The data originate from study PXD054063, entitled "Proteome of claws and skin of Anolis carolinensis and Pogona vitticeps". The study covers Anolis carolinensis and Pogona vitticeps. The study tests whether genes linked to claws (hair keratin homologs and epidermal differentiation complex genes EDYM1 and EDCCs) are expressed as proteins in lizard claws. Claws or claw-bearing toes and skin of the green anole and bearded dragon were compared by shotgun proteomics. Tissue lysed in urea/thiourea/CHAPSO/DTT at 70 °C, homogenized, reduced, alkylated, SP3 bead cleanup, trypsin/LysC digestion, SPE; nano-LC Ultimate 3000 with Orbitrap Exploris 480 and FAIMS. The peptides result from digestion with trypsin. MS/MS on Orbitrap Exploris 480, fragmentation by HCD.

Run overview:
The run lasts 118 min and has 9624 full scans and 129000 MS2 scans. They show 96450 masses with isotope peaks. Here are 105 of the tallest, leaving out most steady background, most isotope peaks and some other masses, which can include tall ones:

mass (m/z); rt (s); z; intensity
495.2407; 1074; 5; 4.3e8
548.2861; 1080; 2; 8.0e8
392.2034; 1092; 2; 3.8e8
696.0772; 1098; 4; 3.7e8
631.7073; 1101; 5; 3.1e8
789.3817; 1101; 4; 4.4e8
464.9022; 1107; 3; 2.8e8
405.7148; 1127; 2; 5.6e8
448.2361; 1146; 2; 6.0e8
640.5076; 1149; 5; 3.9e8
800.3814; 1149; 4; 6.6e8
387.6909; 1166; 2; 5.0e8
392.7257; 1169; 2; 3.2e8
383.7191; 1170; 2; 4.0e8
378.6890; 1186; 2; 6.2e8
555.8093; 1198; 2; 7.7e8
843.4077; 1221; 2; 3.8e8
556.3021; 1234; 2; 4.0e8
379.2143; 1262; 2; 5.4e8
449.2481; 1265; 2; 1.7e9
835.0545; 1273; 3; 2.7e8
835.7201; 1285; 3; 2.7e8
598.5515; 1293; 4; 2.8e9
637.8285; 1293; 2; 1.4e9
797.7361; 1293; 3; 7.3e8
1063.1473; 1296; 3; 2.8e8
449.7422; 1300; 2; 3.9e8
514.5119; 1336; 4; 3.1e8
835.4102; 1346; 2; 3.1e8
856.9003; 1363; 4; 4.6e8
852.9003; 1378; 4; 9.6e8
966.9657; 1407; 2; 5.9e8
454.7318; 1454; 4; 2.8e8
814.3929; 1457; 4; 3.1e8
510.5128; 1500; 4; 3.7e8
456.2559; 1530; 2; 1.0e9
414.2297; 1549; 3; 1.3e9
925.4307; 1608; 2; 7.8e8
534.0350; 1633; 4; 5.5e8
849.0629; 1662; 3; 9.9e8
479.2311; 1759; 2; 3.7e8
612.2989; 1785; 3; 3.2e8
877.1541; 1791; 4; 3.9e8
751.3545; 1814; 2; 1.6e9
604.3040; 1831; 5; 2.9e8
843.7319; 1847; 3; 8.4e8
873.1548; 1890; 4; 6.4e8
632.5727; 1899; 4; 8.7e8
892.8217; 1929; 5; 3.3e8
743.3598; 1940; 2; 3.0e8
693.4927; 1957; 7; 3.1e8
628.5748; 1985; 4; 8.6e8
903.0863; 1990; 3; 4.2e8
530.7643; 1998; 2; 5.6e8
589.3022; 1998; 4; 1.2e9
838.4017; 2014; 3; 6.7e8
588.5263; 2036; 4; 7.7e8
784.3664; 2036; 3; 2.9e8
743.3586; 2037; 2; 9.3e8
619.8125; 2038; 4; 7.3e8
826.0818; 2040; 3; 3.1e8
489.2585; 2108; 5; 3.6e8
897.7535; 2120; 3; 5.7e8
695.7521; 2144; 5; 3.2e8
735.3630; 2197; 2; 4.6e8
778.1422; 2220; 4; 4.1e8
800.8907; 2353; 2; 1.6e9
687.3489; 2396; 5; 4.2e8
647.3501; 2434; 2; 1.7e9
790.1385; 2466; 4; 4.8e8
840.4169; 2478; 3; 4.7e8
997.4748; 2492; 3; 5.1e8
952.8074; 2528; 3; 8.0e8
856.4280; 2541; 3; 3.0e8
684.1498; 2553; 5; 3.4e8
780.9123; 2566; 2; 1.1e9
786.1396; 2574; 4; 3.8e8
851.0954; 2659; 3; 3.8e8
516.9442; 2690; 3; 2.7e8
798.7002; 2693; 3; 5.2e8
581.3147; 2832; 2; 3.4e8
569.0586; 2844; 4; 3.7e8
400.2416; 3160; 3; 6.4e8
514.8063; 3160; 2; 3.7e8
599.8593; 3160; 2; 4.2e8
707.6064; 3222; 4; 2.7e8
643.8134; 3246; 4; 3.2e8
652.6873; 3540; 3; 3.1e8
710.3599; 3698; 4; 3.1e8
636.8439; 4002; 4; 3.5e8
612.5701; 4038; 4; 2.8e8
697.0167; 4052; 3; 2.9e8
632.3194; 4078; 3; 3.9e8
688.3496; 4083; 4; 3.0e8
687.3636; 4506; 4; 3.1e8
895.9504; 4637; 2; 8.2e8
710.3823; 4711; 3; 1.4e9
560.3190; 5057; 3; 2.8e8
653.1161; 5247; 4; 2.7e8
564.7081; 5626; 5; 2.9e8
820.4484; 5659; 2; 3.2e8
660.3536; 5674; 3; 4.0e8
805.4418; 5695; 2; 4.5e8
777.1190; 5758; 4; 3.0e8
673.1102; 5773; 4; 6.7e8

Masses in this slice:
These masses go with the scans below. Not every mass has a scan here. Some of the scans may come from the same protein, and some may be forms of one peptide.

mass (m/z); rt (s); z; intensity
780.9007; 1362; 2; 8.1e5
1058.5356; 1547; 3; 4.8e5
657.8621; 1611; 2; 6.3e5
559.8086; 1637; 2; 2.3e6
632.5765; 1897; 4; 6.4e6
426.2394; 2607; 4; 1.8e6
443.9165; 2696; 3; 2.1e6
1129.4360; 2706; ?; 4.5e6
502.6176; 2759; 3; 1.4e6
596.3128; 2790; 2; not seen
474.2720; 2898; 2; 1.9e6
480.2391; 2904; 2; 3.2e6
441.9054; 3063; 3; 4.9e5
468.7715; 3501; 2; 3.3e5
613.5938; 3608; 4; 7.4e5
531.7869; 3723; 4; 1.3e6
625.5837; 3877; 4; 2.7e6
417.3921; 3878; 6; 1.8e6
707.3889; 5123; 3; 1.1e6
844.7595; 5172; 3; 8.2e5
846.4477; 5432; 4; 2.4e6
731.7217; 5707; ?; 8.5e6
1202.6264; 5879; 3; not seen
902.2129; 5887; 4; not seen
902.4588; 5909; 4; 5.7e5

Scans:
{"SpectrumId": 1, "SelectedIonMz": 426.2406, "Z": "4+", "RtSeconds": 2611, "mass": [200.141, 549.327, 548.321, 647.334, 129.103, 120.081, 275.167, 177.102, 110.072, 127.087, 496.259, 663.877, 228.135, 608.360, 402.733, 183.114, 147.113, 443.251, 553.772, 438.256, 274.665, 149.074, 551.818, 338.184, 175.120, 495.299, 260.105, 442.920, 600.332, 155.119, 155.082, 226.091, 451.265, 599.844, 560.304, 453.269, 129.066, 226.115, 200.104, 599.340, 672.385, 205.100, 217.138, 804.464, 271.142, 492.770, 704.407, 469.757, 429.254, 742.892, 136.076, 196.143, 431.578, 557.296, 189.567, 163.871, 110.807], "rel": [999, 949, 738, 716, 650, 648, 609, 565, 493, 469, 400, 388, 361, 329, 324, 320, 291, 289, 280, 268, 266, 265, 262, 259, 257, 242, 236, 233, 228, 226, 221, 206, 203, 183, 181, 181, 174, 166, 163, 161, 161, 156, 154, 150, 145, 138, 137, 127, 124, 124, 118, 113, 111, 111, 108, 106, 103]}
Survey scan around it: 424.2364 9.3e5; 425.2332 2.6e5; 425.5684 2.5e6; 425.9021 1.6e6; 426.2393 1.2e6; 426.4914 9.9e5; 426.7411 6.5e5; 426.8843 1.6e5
Interpretation: NLMQLNLAHNRLHK, probability 95%
Source protein: Prolargin (PRELP, A0A6J0TZX8)
Peak labels:
147.113 → y1
804.464 → y6
402.733 → y6²⁺
438.256 → y7²⁺
551.818 → y9²⁺
608.360 → y10²⁺
672.385 → y11²⁺
228.135 → b2
129.103 → y1-H2O
599.844 → y10-NH3²⁺
663.877 → y11-NH3²⁺
200.141 → a2
110.072 → imm. H

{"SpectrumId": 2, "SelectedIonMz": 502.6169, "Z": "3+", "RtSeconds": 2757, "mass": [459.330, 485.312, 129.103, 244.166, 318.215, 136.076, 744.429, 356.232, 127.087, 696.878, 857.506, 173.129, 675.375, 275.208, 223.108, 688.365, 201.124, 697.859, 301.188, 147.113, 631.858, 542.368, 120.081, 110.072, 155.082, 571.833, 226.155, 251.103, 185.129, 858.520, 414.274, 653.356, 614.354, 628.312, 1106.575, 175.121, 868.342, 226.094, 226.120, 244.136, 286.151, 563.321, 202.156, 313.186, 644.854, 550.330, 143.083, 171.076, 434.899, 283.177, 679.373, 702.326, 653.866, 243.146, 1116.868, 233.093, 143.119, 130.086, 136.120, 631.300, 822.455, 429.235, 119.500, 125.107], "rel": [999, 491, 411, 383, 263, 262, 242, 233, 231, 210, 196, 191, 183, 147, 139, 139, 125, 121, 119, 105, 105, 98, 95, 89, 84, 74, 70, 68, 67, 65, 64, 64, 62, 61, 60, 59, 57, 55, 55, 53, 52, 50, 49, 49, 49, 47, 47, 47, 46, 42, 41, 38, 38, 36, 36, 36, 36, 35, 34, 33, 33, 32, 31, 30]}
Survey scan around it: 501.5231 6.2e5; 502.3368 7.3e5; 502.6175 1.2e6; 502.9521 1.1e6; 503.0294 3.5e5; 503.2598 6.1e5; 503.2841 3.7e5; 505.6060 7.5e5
Interpretation: [Carbamyl]-LSYNKLSDKGLPK, probability 55%; LSYNK[Carbamyl]LSDKGLPK, probability 25%
The site of the modification is ambiguous.
Source protein: Prolargin (PRELP, A0A6J0TZX8), if the peptide is right
Peak labels, taking the likeliest candidate:
147.113 → y1
244.166 → y2
414.274 → y4
542.368 → y5
744.429 → y7
857.506 → y8
550.330 → y10²⁺
631.858 → y11²⁺
675.375 → y12²⁺
130.086 → y1-NH3
226.155 → y2-H2O
226.120 → b2-H2O
129.103 → a1
356.232 → internal-NKL
136.076 → imm. Y

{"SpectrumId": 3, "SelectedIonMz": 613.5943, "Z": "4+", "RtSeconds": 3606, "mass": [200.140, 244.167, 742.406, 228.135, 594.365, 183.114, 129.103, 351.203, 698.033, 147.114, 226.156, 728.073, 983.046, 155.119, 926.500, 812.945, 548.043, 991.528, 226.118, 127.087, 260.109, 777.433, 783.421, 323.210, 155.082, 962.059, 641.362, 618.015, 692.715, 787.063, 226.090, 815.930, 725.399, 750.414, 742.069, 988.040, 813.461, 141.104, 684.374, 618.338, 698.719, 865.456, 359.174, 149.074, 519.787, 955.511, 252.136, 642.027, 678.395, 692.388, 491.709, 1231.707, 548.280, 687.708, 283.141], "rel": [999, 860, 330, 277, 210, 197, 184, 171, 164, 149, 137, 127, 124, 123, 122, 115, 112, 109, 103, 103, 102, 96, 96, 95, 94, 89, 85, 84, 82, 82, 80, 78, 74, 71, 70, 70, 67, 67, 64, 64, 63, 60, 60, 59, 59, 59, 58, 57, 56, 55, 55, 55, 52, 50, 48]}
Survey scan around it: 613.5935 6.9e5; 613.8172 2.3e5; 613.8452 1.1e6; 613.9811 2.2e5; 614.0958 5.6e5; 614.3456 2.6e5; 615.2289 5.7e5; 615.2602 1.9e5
Against scan 1, the neutral mass is about 749.41 Da heavier. Shared peaks include scan 1's b2 and y1. Shifted by that mass, divided by the ion's charge: that scan's y6²⁺ to 777.433 (y13²⁺ here), y7²⁺ to 812.945 (y14²⁺ here), y10²⁺ to 983.046 (y17²⁺ here).
Interpretation: NLMQLNLAHNRLHK[Carbamyl]MPPGVPK, probability 70%
Source protein: Prolargin (PRELP, A0A6J0TZX8), if the peptide is right
Peak labels:
147.114 → y1
244.167 → y2
594.365 → y6
725.399 → y7
777.433 → y13²⁺
812.945 → y14²⁺
926.500 → y16²⁺
618.015 → y16³⁺
983.046 → y17²⁺
742.069 → y19³⁺
228.135 → b2
359.174 → b3
129.103 → y1-H2O
226.156 → y2-H2O
200.140 → a2
127.087 → internal-PG-CO
155.082 → internal-PG
252.136 → internal-PPG
351.203 → internal-PPGV

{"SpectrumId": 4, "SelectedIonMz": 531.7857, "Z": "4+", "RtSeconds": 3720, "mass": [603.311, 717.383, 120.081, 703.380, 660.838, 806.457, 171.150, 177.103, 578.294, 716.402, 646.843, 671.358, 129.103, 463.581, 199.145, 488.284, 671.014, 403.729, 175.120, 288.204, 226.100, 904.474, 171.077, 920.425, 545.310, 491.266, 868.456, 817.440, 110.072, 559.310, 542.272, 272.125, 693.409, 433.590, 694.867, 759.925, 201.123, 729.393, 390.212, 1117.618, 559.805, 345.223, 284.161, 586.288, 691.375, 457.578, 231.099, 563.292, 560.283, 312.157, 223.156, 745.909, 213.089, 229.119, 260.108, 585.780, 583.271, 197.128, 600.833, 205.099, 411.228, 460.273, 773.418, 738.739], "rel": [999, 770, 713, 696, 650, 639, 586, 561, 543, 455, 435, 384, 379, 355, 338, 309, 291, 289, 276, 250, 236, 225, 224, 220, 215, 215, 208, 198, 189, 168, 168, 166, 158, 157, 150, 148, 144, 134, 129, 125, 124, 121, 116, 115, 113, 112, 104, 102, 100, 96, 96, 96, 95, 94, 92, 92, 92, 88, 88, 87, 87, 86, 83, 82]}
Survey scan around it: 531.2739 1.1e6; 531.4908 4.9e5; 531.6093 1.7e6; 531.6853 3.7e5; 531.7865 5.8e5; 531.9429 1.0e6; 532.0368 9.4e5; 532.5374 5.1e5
Interpretation: LGRFC[Carbamidomethyl]GTFRPGAILSTTNR, probability 90%
Source protein: Procollagen C-endopeptidase enhancer 1 isoform X1 (PCOLCE, A0ABM5EJQ1)
Peak labels:
175.120 → y1
390.212 → y3
491.266 → y4
578.294 → y5
691.375 → y6
745.909 → y14²⁺
671.014 → y18³⁺
660.838 → b12²⁺
717.383 → b13²⁺
817.440 → b15²⁺
560.283 → y5-H2O
120.081 → imm. F
Further peaks fit a co-eluting peptide: VVETMQSTLDAEIR, charge 3, m/z 531.28; its peaks: b2 199.145, y2 288.204, y4 488.284, y5 603.311, y6 716.402, y8 904.474

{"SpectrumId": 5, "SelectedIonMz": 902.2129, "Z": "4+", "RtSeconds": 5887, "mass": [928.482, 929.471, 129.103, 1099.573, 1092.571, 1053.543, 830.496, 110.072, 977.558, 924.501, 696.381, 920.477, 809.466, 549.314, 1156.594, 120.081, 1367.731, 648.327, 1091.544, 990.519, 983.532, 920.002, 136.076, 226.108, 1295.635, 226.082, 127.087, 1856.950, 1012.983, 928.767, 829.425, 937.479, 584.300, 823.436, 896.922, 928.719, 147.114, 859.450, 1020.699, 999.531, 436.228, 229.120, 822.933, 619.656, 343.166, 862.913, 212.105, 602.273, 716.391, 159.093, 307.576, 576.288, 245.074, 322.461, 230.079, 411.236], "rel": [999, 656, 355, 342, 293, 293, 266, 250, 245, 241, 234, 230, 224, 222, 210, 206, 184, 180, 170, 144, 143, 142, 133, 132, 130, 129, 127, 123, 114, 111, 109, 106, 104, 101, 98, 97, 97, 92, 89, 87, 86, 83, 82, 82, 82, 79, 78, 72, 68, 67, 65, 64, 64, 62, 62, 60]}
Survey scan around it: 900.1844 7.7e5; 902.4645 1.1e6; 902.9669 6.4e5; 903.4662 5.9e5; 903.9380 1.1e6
Interpretation: AVHQLFLDENQIDNIPNNYFKDFPNLAFLR, probability 99%
Source protein: Prolargin (PRELP, A0A6J0TZX8)
Peak labels:
830.496 → y7
977.558 → y8
1092.571 → y9
1367.731 → y11
822.933 → y13²⁺
928.482 → y15²⁺
1099.573 → y18²⁺
436.228 → b4
549.314 → b5
696.381 → b6
809.466 → b7
924.501 → b8
1053.543 → b9
584.300 → b10²⁺
1295.635 → b11
648.327 → b11²⁺
212.105 → internal-PN
229.120 → internal-LD
230.079 → internal-DN
110.072 → imm. H
120.081 → imm. F
136.076 → imm. Y
823.436 → y13²⁺ iso1

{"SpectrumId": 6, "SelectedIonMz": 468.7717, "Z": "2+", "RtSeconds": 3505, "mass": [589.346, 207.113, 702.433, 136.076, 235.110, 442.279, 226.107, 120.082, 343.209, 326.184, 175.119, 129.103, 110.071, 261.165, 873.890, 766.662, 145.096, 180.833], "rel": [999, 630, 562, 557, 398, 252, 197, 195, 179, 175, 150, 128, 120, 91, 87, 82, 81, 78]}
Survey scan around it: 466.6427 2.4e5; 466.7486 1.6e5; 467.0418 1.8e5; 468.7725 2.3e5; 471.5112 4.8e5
Interpretation: AYIFVPAR, probability 99%
Source protein: NADH dehydrogenase [ubiquinone] iron-sulfur protein 4, mitochondrial (NDUFS4, A0A6J0SSG8)
Peak labels:
175.119 → y1
343.209 → y3
442.279 → y4
589.346 → y5
702.433 → y6
235.110 → b2
326.184 → y3-NH3
207.113 → a2
120.082 → imm. F
136.076 → imm. Y

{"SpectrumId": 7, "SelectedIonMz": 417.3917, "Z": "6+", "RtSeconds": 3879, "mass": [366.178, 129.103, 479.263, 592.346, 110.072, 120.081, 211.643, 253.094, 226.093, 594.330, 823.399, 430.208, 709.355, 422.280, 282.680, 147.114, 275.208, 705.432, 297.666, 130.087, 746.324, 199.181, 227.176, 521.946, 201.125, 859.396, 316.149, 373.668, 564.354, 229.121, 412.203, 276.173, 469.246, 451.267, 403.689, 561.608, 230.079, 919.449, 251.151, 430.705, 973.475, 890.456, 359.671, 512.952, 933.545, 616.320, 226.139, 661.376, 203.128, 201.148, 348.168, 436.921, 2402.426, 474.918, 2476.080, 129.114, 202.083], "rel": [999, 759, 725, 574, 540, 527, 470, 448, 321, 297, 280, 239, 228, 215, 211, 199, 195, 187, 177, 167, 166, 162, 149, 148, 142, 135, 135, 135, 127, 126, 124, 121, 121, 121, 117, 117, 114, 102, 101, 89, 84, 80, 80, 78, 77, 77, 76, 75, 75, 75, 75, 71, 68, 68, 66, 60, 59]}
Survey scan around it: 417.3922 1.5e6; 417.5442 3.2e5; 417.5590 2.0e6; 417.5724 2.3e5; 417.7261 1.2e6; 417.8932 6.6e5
Interpretation: LDHLILLDLHHNELNDGDFKK, probability 99%
Source protein: Prolargin (PRELP, A0A6J0TZX8)
Peak labels:
147.114 → y1
275.208 → y2
422.280 → y3
211.643 → y3²⁺
594.330 → y5
297.666 → y5²⁺
709.355 → y6
823.399 → y7
412.203 → y7²⁺
229.121 → b2
366.178 → b3
479.263 → b4
592.346 → b5
705.432 → b6
933.545 → b8
521.946 → b13³⁺
129.103 → y1-H2O
130.087 → y1-NH3
203.128 → y3-NH3²⁺
403.689 → y7-NH3²⁺
919.449 → y8-NH3
348.168 → b3-H2O
201.125 → a2
451.267 → a4
564.354 → a5
199.181 → internal-LI-CO
202.083 → internal-ND-CO
227.176 → internal-LI
230.079 → internal-ND
251.151 → internal-HL
253.094 → internal-DH
276.173 → internal-FK
110.072 → imm. H
120.081 → imm. F

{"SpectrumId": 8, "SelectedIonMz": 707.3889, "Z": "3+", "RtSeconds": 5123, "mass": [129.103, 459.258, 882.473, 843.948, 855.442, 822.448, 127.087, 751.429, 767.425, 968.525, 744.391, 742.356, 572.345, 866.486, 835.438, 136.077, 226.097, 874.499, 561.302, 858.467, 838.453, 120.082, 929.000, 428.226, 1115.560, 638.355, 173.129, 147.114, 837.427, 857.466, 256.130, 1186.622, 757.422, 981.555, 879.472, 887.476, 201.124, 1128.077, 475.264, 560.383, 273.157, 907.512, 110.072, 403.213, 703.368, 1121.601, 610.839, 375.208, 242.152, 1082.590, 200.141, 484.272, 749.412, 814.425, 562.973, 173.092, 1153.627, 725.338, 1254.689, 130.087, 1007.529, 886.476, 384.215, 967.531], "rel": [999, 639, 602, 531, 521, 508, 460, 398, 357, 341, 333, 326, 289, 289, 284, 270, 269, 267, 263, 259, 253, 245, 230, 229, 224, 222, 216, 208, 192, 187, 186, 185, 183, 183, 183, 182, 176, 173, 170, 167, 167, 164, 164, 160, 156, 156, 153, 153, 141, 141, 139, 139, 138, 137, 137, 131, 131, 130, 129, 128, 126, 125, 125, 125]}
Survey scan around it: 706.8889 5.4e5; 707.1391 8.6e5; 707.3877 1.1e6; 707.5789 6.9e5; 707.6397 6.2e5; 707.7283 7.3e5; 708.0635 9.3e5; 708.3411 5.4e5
Interpretation: VVRGPGNSVTATVMLLNTYK, probability 90%
Source protein: Procollagen C-endopeptidase enhancer 1 isoform X1 (PCOLCE, A0ABM5EJQ1)
Peak labels:
147.114 → y1
638.355 → y5
751.429 → y6
882.473 → y7
981.555 → y8
1082.590 → y9
1153.627 → y10
1254.689 → y11
767.425 → b8
384.215 → b8²⁺
866.486 → b9
967.531 → b10
484.272 → b10²⁺
129.103 → y1-H2O
130.087 → y1-NH3
749.412 → b8-H2O
375.208 → b8-H2O²⁺
475.264 → b10-H2O²⁺
1121.601 → b12-H2O
561.302 → b12-H2O²⁺
610.839 → b13-H2O²⁺
136.077 → imm. Y

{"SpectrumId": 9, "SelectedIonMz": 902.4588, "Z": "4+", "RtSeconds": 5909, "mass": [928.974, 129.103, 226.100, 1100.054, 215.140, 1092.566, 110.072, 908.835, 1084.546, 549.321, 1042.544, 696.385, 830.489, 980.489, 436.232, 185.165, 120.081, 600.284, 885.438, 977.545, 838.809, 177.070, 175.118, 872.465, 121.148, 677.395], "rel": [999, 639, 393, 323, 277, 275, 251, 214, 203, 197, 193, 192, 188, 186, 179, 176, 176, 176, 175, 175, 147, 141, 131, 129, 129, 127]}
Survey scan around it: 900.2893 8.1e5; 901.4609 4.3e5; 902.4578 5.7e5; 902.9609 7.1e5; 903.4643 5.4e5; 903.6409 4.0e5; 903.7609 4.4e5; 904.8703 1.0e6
Interpretation: AVHQLFLDENQIDNIPN[Deamidated]NYFKDFPNLAFLR, probability 45%; AVHQLFLDENQIDNIPNN[Deamidated]YFKDFPNLAFLR, probability 40%
The site of the modification is ambiguous.
Source protein: Prolargin (PRELP, A0A6J0TZX8)
Peak labels, taking the likeliest candidate:
175.118 → y1
830.489 → y7
977.545 → y8
1092.566 → y9
928.974 → y15²⁺
1042.544 → y17²⁺
1100.054 → y18²⁺
436.232 → b4
549.321 → b5
696.385 → b6
110.072 → imm. H
120.081 → imm. F

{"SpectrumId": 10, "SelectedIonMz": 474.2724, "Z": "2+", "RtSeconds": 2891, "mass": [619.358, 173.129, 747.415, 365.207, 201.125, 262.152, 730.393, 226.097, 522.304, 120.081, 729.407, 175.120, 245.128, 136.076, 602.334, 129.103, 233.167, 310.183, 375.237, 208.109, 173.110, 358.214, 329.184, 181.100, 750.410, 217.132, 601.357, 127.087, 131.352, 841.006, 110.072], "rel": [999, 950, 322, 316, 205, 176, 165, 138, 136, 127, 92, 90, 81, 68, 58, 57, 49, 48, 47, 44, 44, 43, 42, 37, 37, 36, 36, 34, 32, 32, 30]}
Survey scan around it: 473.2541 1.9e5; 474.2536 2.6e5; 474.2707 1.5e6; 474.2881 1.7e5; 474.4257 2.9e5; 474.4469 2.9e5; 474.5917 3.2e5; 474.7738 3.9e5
Interpretation: SIQPFISR, probability 99%
Source protein: Collagen alpha-5(IV) chain isoform X1 (COL4A5, A0ABM5EW23)
Peak labels:
175.120 → y1
262.152 → y2
375.237 → y3
522.304 → y4
619.358 → y5
310.183 → y5²⁺
747.415 → y6
201.125 → b2
329.184 → b3
245.128 → y2-NH3
358.214 → y3-NH3
602.334 → y5-NH3
729.407 → y6-H2O
730.393 → y6-NH3
365.207 → y6-H2O²⁺
173.129 → a2
120.081 → imm. F

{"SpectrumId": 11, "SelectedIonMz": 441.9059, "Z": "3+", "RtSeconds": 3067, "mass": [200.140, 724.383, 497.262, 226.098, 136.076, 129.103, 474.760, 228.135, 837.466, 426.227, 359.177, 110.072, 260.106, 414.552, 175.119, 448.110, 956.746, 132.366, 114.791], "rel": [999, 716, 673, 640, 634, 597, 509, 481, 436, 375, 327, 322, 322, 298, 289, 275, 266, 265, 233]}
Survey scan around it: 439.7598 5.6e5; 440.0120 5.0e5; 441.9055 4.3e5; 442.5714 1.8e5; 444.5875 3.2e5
Interpretation: NLMQLNLAHNR, probability 99%
Source protein: Prolargin (PRELP, A0A6J0TZX8)
Peak labels:
175.119 → y1
426.227 → y3
497.262 → y4
724.383 → y6
837.466 → y7
228.135 → b2
359.177 → b3
474.760 → y8-NH3²⁺
200.140 → a2
260.106 → internal-MQ
110.072 → imm. H

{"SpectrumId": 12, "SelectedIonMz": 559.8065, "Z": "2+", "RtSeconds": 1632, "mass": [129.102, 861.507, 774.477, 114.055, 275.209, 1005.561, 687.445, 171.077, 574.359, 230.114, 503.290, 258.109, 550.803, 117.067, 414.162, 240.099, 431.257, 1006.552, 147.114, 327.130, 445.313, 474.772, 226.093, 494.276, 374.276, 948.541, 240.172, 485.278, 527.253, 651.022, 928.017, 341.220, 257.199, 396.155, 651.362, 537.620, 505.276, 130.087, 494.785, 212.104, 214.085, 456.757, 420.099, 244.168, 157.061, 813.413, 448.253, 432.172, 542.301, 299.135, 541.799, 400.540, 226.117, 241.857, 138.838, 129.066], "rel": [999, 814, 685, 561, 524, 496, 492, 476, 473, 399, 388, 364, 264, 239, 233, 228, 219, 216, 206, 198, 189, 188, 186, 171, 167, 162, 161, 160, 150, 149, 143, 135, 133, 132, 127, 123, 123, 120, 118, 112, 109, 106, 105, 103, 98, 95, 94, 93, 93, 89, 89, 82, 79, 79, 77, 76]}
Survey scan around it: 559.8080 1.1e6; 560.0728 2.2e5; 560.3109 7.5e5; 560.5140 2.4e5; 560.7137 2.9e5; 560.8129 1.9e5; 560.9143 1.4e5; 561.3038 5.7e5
Interpretation: [Acetyl]-AGSSSIEAVKK, probability 99%
Source protein: Tropomyosin beta chain isoform X5 (TPM2, A0ABM5FUX5)
Peak labels:
147.114 → y1
275.209 → y2
374.276 → y3
445.313 → y4
574.359 → y5
687.445 → y6
774.477 → y7
861.507 → y8
431.257 → y8²⁺
948.541 → y9
474.772 → y9²⁺
1005.561 → y10
503.290 → y10²⁺
114.055 → b1
171.077 → b2
258.109 → b3
432.172 → b5
129.102 → y1-H2O
130.087 → y1-NH3
257.199 → y2-H2O
494.276 → y10-H2O²⁺
240.099 → b3-H2O
327.130 → b4-H2O
414.162 → b5-H2O
527.253 → b6-H2O
230.114 → a3
550.803 → p-H2O²⁺

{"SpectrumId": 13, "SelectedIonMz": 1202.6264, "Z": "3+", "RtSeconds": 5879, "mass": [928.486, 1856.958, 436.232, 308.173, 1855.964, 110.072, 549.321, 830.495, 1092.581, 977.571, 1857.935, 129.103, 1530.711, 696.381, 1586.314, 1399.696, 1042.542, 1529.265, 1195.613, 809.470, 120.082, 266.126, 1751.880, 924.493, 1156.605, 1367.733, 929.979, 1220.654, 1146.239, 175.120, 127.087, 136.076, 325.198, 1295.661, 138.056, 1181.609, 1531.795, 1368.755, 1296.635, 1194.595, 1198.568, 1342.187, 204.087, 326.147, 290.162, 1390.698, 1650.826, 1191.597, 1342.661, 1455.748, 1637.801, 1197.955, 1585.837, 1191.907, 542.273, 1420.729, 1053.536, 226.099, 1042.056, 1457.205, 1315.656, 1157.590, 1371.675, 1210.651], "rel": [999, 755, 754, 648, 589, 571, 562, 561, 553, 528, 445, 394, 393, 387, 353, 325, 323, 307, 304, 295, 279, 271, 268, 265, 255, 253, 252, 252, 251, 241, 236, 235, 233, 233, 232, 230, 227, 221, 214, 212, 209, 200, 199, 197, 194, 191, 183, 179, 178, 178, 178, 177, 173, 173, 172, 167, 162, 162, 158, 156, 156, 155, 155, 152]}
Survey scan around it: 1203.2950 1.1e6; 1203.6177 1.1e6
The same neutral mass as scan 5, in a different charge state and at about the same time. The peaks in common include scan 5's b8, b9, b11, y7, y8, y9, y11 and y15²⁺.
Interpretation: AVHQLFLDENQIDNIPNNYFKDFPNLAFLR, probability 90%
Source protein: Prolargin (PRELP, A0A6J0TZX8)
Peak labels:
175.120 → y1
830.495 → y7
977.571 → y8
1092.581 → y9
1220.654 → y10
1367.733 → y11
1855.964 → y15
928.486 → y15²⁺
1042.056 → y17²⁺
1455.748 → y24²⁺
1529.265 → y25²⁺
308.173 → b3
436.232 → b4
549.321 → b5
696.381 → b6
809.470 → b7
924.493 → b8
1053.536 → b9
1295.661 → b11
1637.801 → b14
290.162 → b3-H2O
1390.698 → b12-H2O
1650.826 → b28-H2O²⁺
266.126 → internal-HQ
326.147 → internal-PNN
110.072 → imm. H
120.082 → imm. F
136.076 → imm. Y
1856.958 → y15 iso1

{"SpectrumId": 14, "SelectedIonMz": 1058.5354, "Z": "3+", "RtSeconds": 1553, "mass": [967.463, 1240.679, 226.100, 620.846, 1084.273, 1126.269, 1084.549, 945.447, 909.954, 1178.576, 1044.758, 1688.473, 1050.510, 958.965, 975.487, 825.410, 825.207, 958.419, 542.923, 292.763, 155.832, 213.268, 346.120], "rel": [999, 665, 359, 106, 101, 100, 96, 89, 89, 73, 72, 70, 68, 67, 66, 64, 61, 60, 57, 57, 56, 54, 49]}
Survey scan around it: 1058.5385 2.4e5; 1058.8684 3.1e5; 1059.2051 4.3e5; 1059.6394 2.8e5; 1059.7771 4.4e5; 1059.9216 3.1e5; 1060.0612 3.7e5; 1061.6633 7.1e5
Interpretation: unidentified

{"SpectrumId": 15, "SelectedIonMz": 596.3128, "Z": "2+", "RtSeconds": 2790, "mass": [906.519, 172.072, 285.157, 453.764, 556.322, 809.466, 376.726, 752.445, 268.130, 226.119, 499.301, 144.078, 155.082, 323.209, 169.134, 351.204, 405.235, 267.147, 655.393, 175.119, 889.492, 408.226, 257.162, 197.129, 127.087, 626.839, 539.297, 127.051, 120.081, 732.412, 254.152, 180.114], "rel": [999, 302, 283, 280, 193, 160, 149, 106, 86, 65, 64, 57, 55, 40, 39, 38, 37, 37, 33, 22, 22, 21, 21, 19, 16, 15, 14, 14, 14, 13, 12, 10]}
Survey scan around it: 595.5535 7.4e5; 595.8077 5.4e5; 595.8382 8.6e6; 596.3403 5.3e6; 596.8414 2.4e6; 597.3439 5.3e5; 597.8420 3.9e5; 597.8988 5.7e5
Interpretation: GNNPGDHPKKK, probability 30%
Source protein: rRNA biogenesis protein RRP36 (RRP36, A0A803SZ90, Anolis carolinensis), if the peptide is right
Peak labels:
752.445 → y6
376.726 → y6²⁺
809.466 → y7
405.235 → y7²⁺
906.519 → y8
453.764 → y8²⁺
172.072 → b2
889.492 → y8-NH3
144.078 → a2
127.087 → internal-PG-CO
155.082 → internal-PG
Further peaks fit a co-eluting peptide: NGLPGPVGPAGVR, charge 2, m/z 595.84; its peaks: y1 175.119, b3 285.157, y5 499.301, y6 556.322, y7 655.393

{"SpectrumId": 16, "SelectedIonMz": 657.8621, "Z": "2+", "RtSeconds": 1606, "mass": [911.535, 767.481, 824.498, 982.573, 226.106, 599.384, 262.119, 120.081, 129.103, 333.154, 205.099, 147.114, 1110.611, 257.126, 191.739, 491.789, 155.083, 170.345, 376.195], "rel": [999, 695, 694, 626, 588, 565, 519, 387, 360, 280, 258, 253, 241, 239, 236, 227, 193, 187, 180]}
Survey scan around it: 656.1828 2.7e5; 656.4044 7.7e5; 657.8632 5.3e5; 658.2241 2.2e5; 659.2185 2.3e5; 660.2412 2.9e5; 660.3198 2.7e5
Interpretation: FGGAASGPAPNIKK, probability 99%
Source protein: Smoothelin-like protein 1 isoform X1 (SMTNL1, A0ABM5F7Z4)
Peak labels:
147.114 → y1
599.384 → y5
767.481 → y7
824.498 → y8
911.535 → y9
982.573 → y10
491.789 → y10²⁺
1110.611 → y12
205.099 → b2
262.119 → b3
333.154 → b4
129.103 → y1-H2O
155.083 → internal-GP
257.126 → internal-GGAA
120.081 → imm. F

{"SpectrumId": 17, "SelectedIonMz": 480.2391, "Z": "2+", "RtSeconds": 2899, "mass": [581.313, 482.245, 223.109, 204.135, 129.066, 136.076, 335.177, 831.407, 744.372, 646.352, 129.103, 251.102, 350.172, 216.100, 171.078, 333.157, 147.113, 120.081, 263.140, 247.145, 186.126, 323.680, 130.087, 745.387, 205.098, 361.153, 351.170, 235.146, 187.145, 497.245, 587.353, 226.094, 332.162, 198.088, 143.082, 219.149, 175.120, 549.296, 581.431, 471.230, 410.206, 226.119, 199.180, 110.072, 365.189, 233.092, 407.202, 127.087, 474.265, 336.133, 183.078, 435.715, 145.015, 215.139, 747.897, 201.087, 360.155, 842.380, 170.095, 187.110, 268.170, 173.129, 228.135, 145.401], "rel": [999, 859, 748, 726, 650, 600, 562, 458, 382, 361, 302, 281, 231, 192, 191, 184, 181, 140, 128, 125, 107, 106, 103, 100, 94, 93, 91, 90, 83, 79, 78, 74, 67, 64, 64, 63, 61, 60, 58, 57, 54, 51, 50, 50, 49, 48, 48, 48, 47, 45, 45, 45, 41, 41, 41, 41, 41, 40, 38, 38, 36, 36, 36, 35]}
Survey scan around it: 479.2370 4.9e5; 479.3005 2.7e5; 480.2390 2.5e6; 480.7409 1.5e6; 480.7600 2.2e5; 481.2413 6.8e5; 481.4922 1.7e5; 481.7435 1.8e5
Interpretation: GASYVFMGK, probability 99%
Source protein: Procollagen C-endopeptidase enhancer 1 isoform X1 (PCOLCE, A0ABM5EJQ1)
Peak labels:
147.113 → y1
204.135 → y2
335.177 → y3
482.245 → y4
581.313 → y5
744.372 → y6
831.407 → y7
129.066 → b2
216.100 → b3
129.103 → y1-H2O
130.087 → y1-NH3
186.126 → y2-H2O
187.110 → y2-NH3
407.202 → y7-H2O²⁺
198.088 → b3-H2O
361.153 → b4-H2O
471.230 → p-H2O²⁺
219.149 → internal-VF-CO
223.109 → internal-SY-CO
233.092 → internal-SY-H2O
235.146 → internal-YV-CO
247.145 → internal-VF
251.102 → internal-SY
263.140 → internal-YV
332.162 → internal-SYV-H2O
350.172 → internal-SYV
410.206 → internal-YVF
497.245 → internal-SYVF
120.081 → imm. F
136.076 → imm. Y

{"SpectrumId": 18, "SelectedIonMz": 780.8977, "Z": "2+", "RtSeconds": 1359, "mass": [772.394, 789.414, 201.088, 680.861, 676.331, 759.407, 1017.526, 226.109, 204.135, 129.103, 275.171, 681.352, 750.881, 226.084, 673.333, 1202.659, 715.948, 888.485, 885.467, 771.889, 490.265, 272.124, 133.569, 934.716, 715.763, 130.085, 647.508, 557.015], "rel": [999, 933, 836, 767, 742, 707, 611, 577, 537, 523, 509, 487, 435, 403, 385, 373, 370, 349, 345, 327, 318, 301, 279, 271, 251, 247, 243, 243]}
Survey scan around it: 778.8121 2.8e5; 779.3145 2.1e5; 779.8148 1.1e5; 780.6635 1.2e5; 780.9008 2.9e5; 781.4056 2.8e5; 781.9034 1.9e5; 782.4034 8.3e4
Interpretation: AEASGKEVLGESQAGK, probability 99%
Source protein: Smoothelin-like protein 1 isoform X1 (SMTNL1, A0ABM5F7Z4)
Peak labels:
204.135 → y2
275.171 → y3
490.265 → y5
676.331 → y7
789.414 → y8
888.485 → y9
1017.526 → y10
680.861 → y14²⁺
201.088 → b2
272.124 → b3
772.394 → b8
885.467 → b9
129.103 → y1-H2O
130.085 → y1-NH3
771.889 → p-H2O²⁺

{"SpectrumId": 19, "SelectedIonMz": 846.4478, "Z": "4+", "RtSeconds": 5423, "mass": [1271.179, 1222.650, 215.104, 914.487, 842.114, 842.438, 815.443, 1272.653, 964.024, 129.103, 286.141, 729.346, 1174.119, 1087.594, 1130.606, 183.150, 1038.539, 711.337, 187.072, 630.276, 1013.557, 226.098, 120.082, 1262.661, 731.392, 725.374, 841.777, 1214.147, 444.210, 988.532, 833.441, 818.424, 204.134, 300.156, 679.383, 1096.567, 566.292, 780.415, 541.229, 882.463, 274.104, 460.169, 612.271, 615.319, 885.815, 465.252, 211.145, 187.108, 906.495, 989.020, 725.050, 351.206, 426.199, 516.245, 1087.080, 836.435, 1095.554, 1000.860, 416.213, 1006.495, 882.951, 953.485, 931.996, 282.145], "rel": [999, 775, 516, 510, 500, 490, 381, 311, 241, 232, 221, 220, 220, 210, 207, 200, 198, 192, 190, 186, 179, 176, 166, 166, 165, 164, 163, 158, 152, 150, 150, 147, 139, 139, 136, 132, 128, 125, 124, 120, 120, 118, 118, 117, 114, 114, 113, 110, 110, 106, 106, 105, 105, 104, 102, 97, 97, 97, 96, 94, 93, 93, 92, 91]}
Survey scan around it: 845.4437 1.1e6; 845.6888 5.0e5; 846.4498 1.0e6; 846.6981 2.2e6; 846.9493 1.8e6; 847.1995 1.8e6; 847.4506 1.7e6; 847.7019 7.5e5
Interpretation: VDASGEGLLPPSSFVVPFRQQQHQVLTNFGK, probability 99%
Source protein: Procollagen C-endopeptidase enhancer 1 isoform X1 (PCOLCE, A0ABM5EJQ1)
Peak labels:
204.134 → y2
351.206 → y3
465.252 → y4
566.292 → y5
679.383 → y6
906.495 → y8
914.487 → y15²⁺
964.024 → y16²⁺
1013.557 → y17²⁺
1087.080 → y18²⁺
725.050 → y18³⁺
1130.606 → y19²⁺
1174.119 → y20²⁺
1222.650 → y21²⁺
815.443 → y21³⁺
1271.179 → y22²⁺
215.104 → b2
286.141 → b3
729.346 → b8
842.438 → b9
129.103 → y1-H2O
1214.147 → y21-NH3²⁺
1262.661 → y22-NH3²⁺
541.229 → b6-H2O
711.337 → b8-H2O
187.108 → a2
183.150 → internal-LP-CO
187.072 → internal-DA
211.145 → internal-LP
274.104 → internal-DAS
282.145 → internal-PPS
300.156 → internal-EGL
516.245 → internal-PPSSF
615.319 → internal-PPSSFV
120.082 → imm. F

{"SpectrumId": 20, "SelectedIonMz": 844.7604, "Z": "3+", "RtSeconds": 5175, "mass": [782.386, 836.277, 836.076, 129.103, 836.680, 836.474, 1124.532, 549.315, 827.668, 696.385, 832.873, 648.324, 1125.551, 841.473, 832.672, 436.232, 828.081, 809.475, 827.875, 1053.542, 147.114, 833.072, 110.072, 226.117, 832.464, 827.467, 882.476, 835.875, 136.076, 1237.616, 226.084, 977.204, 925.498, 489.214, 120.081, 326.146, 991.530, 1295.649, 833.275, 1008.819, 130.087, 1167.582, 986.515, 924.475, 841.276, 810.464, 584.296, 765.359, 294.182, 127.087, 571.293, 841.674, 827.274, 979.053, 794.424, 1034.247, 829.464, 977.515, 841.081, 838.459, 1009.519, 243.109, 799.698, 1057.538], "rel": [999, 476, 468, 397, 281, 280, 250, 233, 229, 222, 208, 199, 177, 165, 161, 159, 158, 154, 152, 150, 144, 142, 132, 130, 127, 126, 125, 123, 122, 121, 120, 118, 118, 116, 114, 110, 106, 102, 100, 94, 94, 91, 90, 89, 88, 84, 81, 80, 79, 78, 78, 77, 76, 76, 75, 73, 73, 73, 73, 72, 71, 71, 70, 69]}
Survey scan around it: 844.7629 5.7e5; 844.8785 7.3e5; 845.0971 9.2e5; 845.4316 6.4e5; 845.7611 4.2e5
Against scan 5, the neutral mass is about 1073.56 Da lighter. The peaks in common include scan 5's b4, b5, b6, b7, b9, b10²⁺, b11 and b11²⁺.
Interpretation: AVHQLFLDENQIDNIPNNYFK, probability 99%
Source protein: Prolargin (PRELP, A0A6J0TZX8)
Peak labels:
147.114 → y1
294.182 → y2
571.293 → y4
782.386 → y6
1009.519 → y8
1124.532 → y9
1237.616 → y10
436.232 → b4
549.315 → b5
696.385 → b6
809.475 → b7
1053.542 → b9
1167.582 → b10
584.296 → b10²⁺
1295.649 → b11
648.324 → b11²⁺
924.475 → b16²⁺
129.103 → y1-H2O
130.087 → y1-NH3
765.359 → y6-NH3
326.146 → internal-PNN
489.214 → internal-PNNY
110.072 → imm. H
120.081 → imm. F
136.076 → imm. Y

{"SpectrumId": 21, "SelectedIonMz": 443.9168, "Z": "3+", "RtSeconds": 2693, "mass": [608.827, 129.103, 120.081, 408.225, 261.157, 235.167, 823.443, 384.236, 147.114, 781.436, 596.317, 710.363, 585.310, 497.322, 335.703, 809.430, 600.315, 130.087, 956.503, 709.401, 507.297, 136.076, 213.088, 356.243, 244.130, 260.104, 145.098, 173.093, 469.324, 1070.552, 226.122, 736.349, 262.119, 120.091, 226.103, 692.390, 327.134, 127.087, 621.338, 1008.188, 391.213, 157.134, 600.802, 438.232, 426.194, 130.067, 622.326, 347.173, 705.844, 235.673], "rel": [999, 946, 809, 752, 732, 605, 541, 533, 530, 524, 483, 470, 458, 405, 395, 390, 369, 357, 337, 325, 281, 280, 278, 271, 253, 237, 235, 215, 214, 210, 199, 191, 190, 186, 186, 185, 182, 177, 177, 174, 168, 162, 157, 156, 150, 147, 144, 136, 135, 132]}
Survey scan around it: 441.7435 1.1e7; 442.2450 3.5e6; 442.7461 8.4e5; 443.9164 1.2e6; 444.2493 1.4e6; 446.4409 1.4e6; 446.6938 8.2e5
Interpretation: INRIPDNVFNK, probability 99%
Source protein: Prolargin (PRELP, A0A6J0TZX8)
Peak labels:
147.114 → y1
261.157 → y2
408.225 → y3
507.297 → y4
621.338 → y5
608.827 → y10²⁺
384.236 → b3
497.322 → b4
709.401 → b6
823.443 → b7
129.103 → y1-H2O
130.087 → y1-NH3
244.130 → y2-NH3
600.315 → y10-NH3²⁺
356.243 → a3
469.324 → a4
213.088 → internal-PD
262.119 → internal-FN
327.134 → internal-PDN
120.081 → imm. F

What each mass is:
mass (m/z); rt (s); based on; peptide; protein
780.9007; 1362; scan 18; AEASGKEVLGESQAGK; SMTNL1
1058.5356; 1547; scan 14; not assigned; -
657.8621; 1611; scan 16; FGGAASGPAPNIKK; SMTNL1
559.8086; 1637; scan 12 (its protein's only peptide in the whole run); [Acetyl]-AGSSSIEAVKK; TPM2 (rests on one peptide)
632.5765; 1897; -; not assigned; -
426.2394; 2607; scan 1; NLMQLNLAHNRLHK; PRELP
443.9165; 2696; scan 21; INRIPDNVFNK; PRELP
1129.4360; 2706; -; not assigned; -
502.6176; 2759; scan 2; [Carbamyl]-LSYNKLSDKGLPK (uncertain); PRELP, if the peptide is right
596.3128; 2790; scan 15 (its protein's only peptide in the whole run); GNNPGDHPKKK (only a guess); RRP36, if the peptide is right (rests on one peptide)
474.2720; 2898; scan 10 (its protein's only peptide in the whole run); SIQPFISR; COL4A5 (rests on one peptide)
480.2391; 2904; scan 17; GASYVFMGK; PCOLCE
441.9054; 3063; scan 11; NLMQLNLAHNR; PRELP
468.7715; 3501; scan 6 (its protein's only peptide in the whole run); AYIFVPAR; NDUFS4 (rests on one peptide)
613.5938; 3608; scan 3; NLMQLNLAHNRLHK[Carbamyl]MPPGVPK (uncertain); PRELP, if the peptide is right
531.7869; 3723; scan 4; LGRFC[Carbamidomethyl]GTFRPGAILSTTNR; PCOLCE
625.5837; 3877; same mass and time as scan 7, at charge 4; LDHLILLDLHHNELNDGDFKK; PRELP
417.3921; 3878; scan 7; LDHLILLDLHHNELNDGDFKK; PRELP
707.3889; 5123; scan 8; VVRGPGNSVTATVMLLNTYK; PCOLCE
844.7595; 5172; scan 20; AVHQLFLDENQIDNIPNNYFK; PRELP
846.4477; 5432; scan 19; VDASGEGLLPPSSFVVPFRQQQHQVLTNFGK; PCOLCE
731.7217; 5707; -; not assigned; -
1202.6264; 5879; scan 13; AVHQLFLDENQIDNIPNNYFKDFPNLAFLR; PRELP
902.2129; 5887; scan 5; AVHQLFLDENQIDNIPNNYFKDFPNLAFLR; PRELP
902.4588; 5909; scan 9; AVHQLFLDENQIDNIPN[Deamidated]NYFKDFPNLAFLR (site uncertain); PRELP

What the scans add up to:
- Scans 1, 5, 7, 9, 11, 13, 20 and 21: 6 peptides of Prolargin (PRELP, A0A6J0TZX8). These scans cover residues 170-201, 209-222 and 230-259 of its 369 residues. Scans 2 and 3 may belong here too.
- Scans 4, 8, 17 and 19: 4 peptides of Procollagen C-endopeptidase enhancer 1 isoform X1 (PCOLCE, A0ABM5EJQ1). These scans cover residues 112-130, 368-387 and 417-456 of its 468 residues.
- Scans 16 and 18: 2 peptides of Smoothelin-like protein 1 isoform X1 (SMTNL1, A0ABM5F7Z4). These scans cover residues 81-96 and 324-337 of its 458 residues.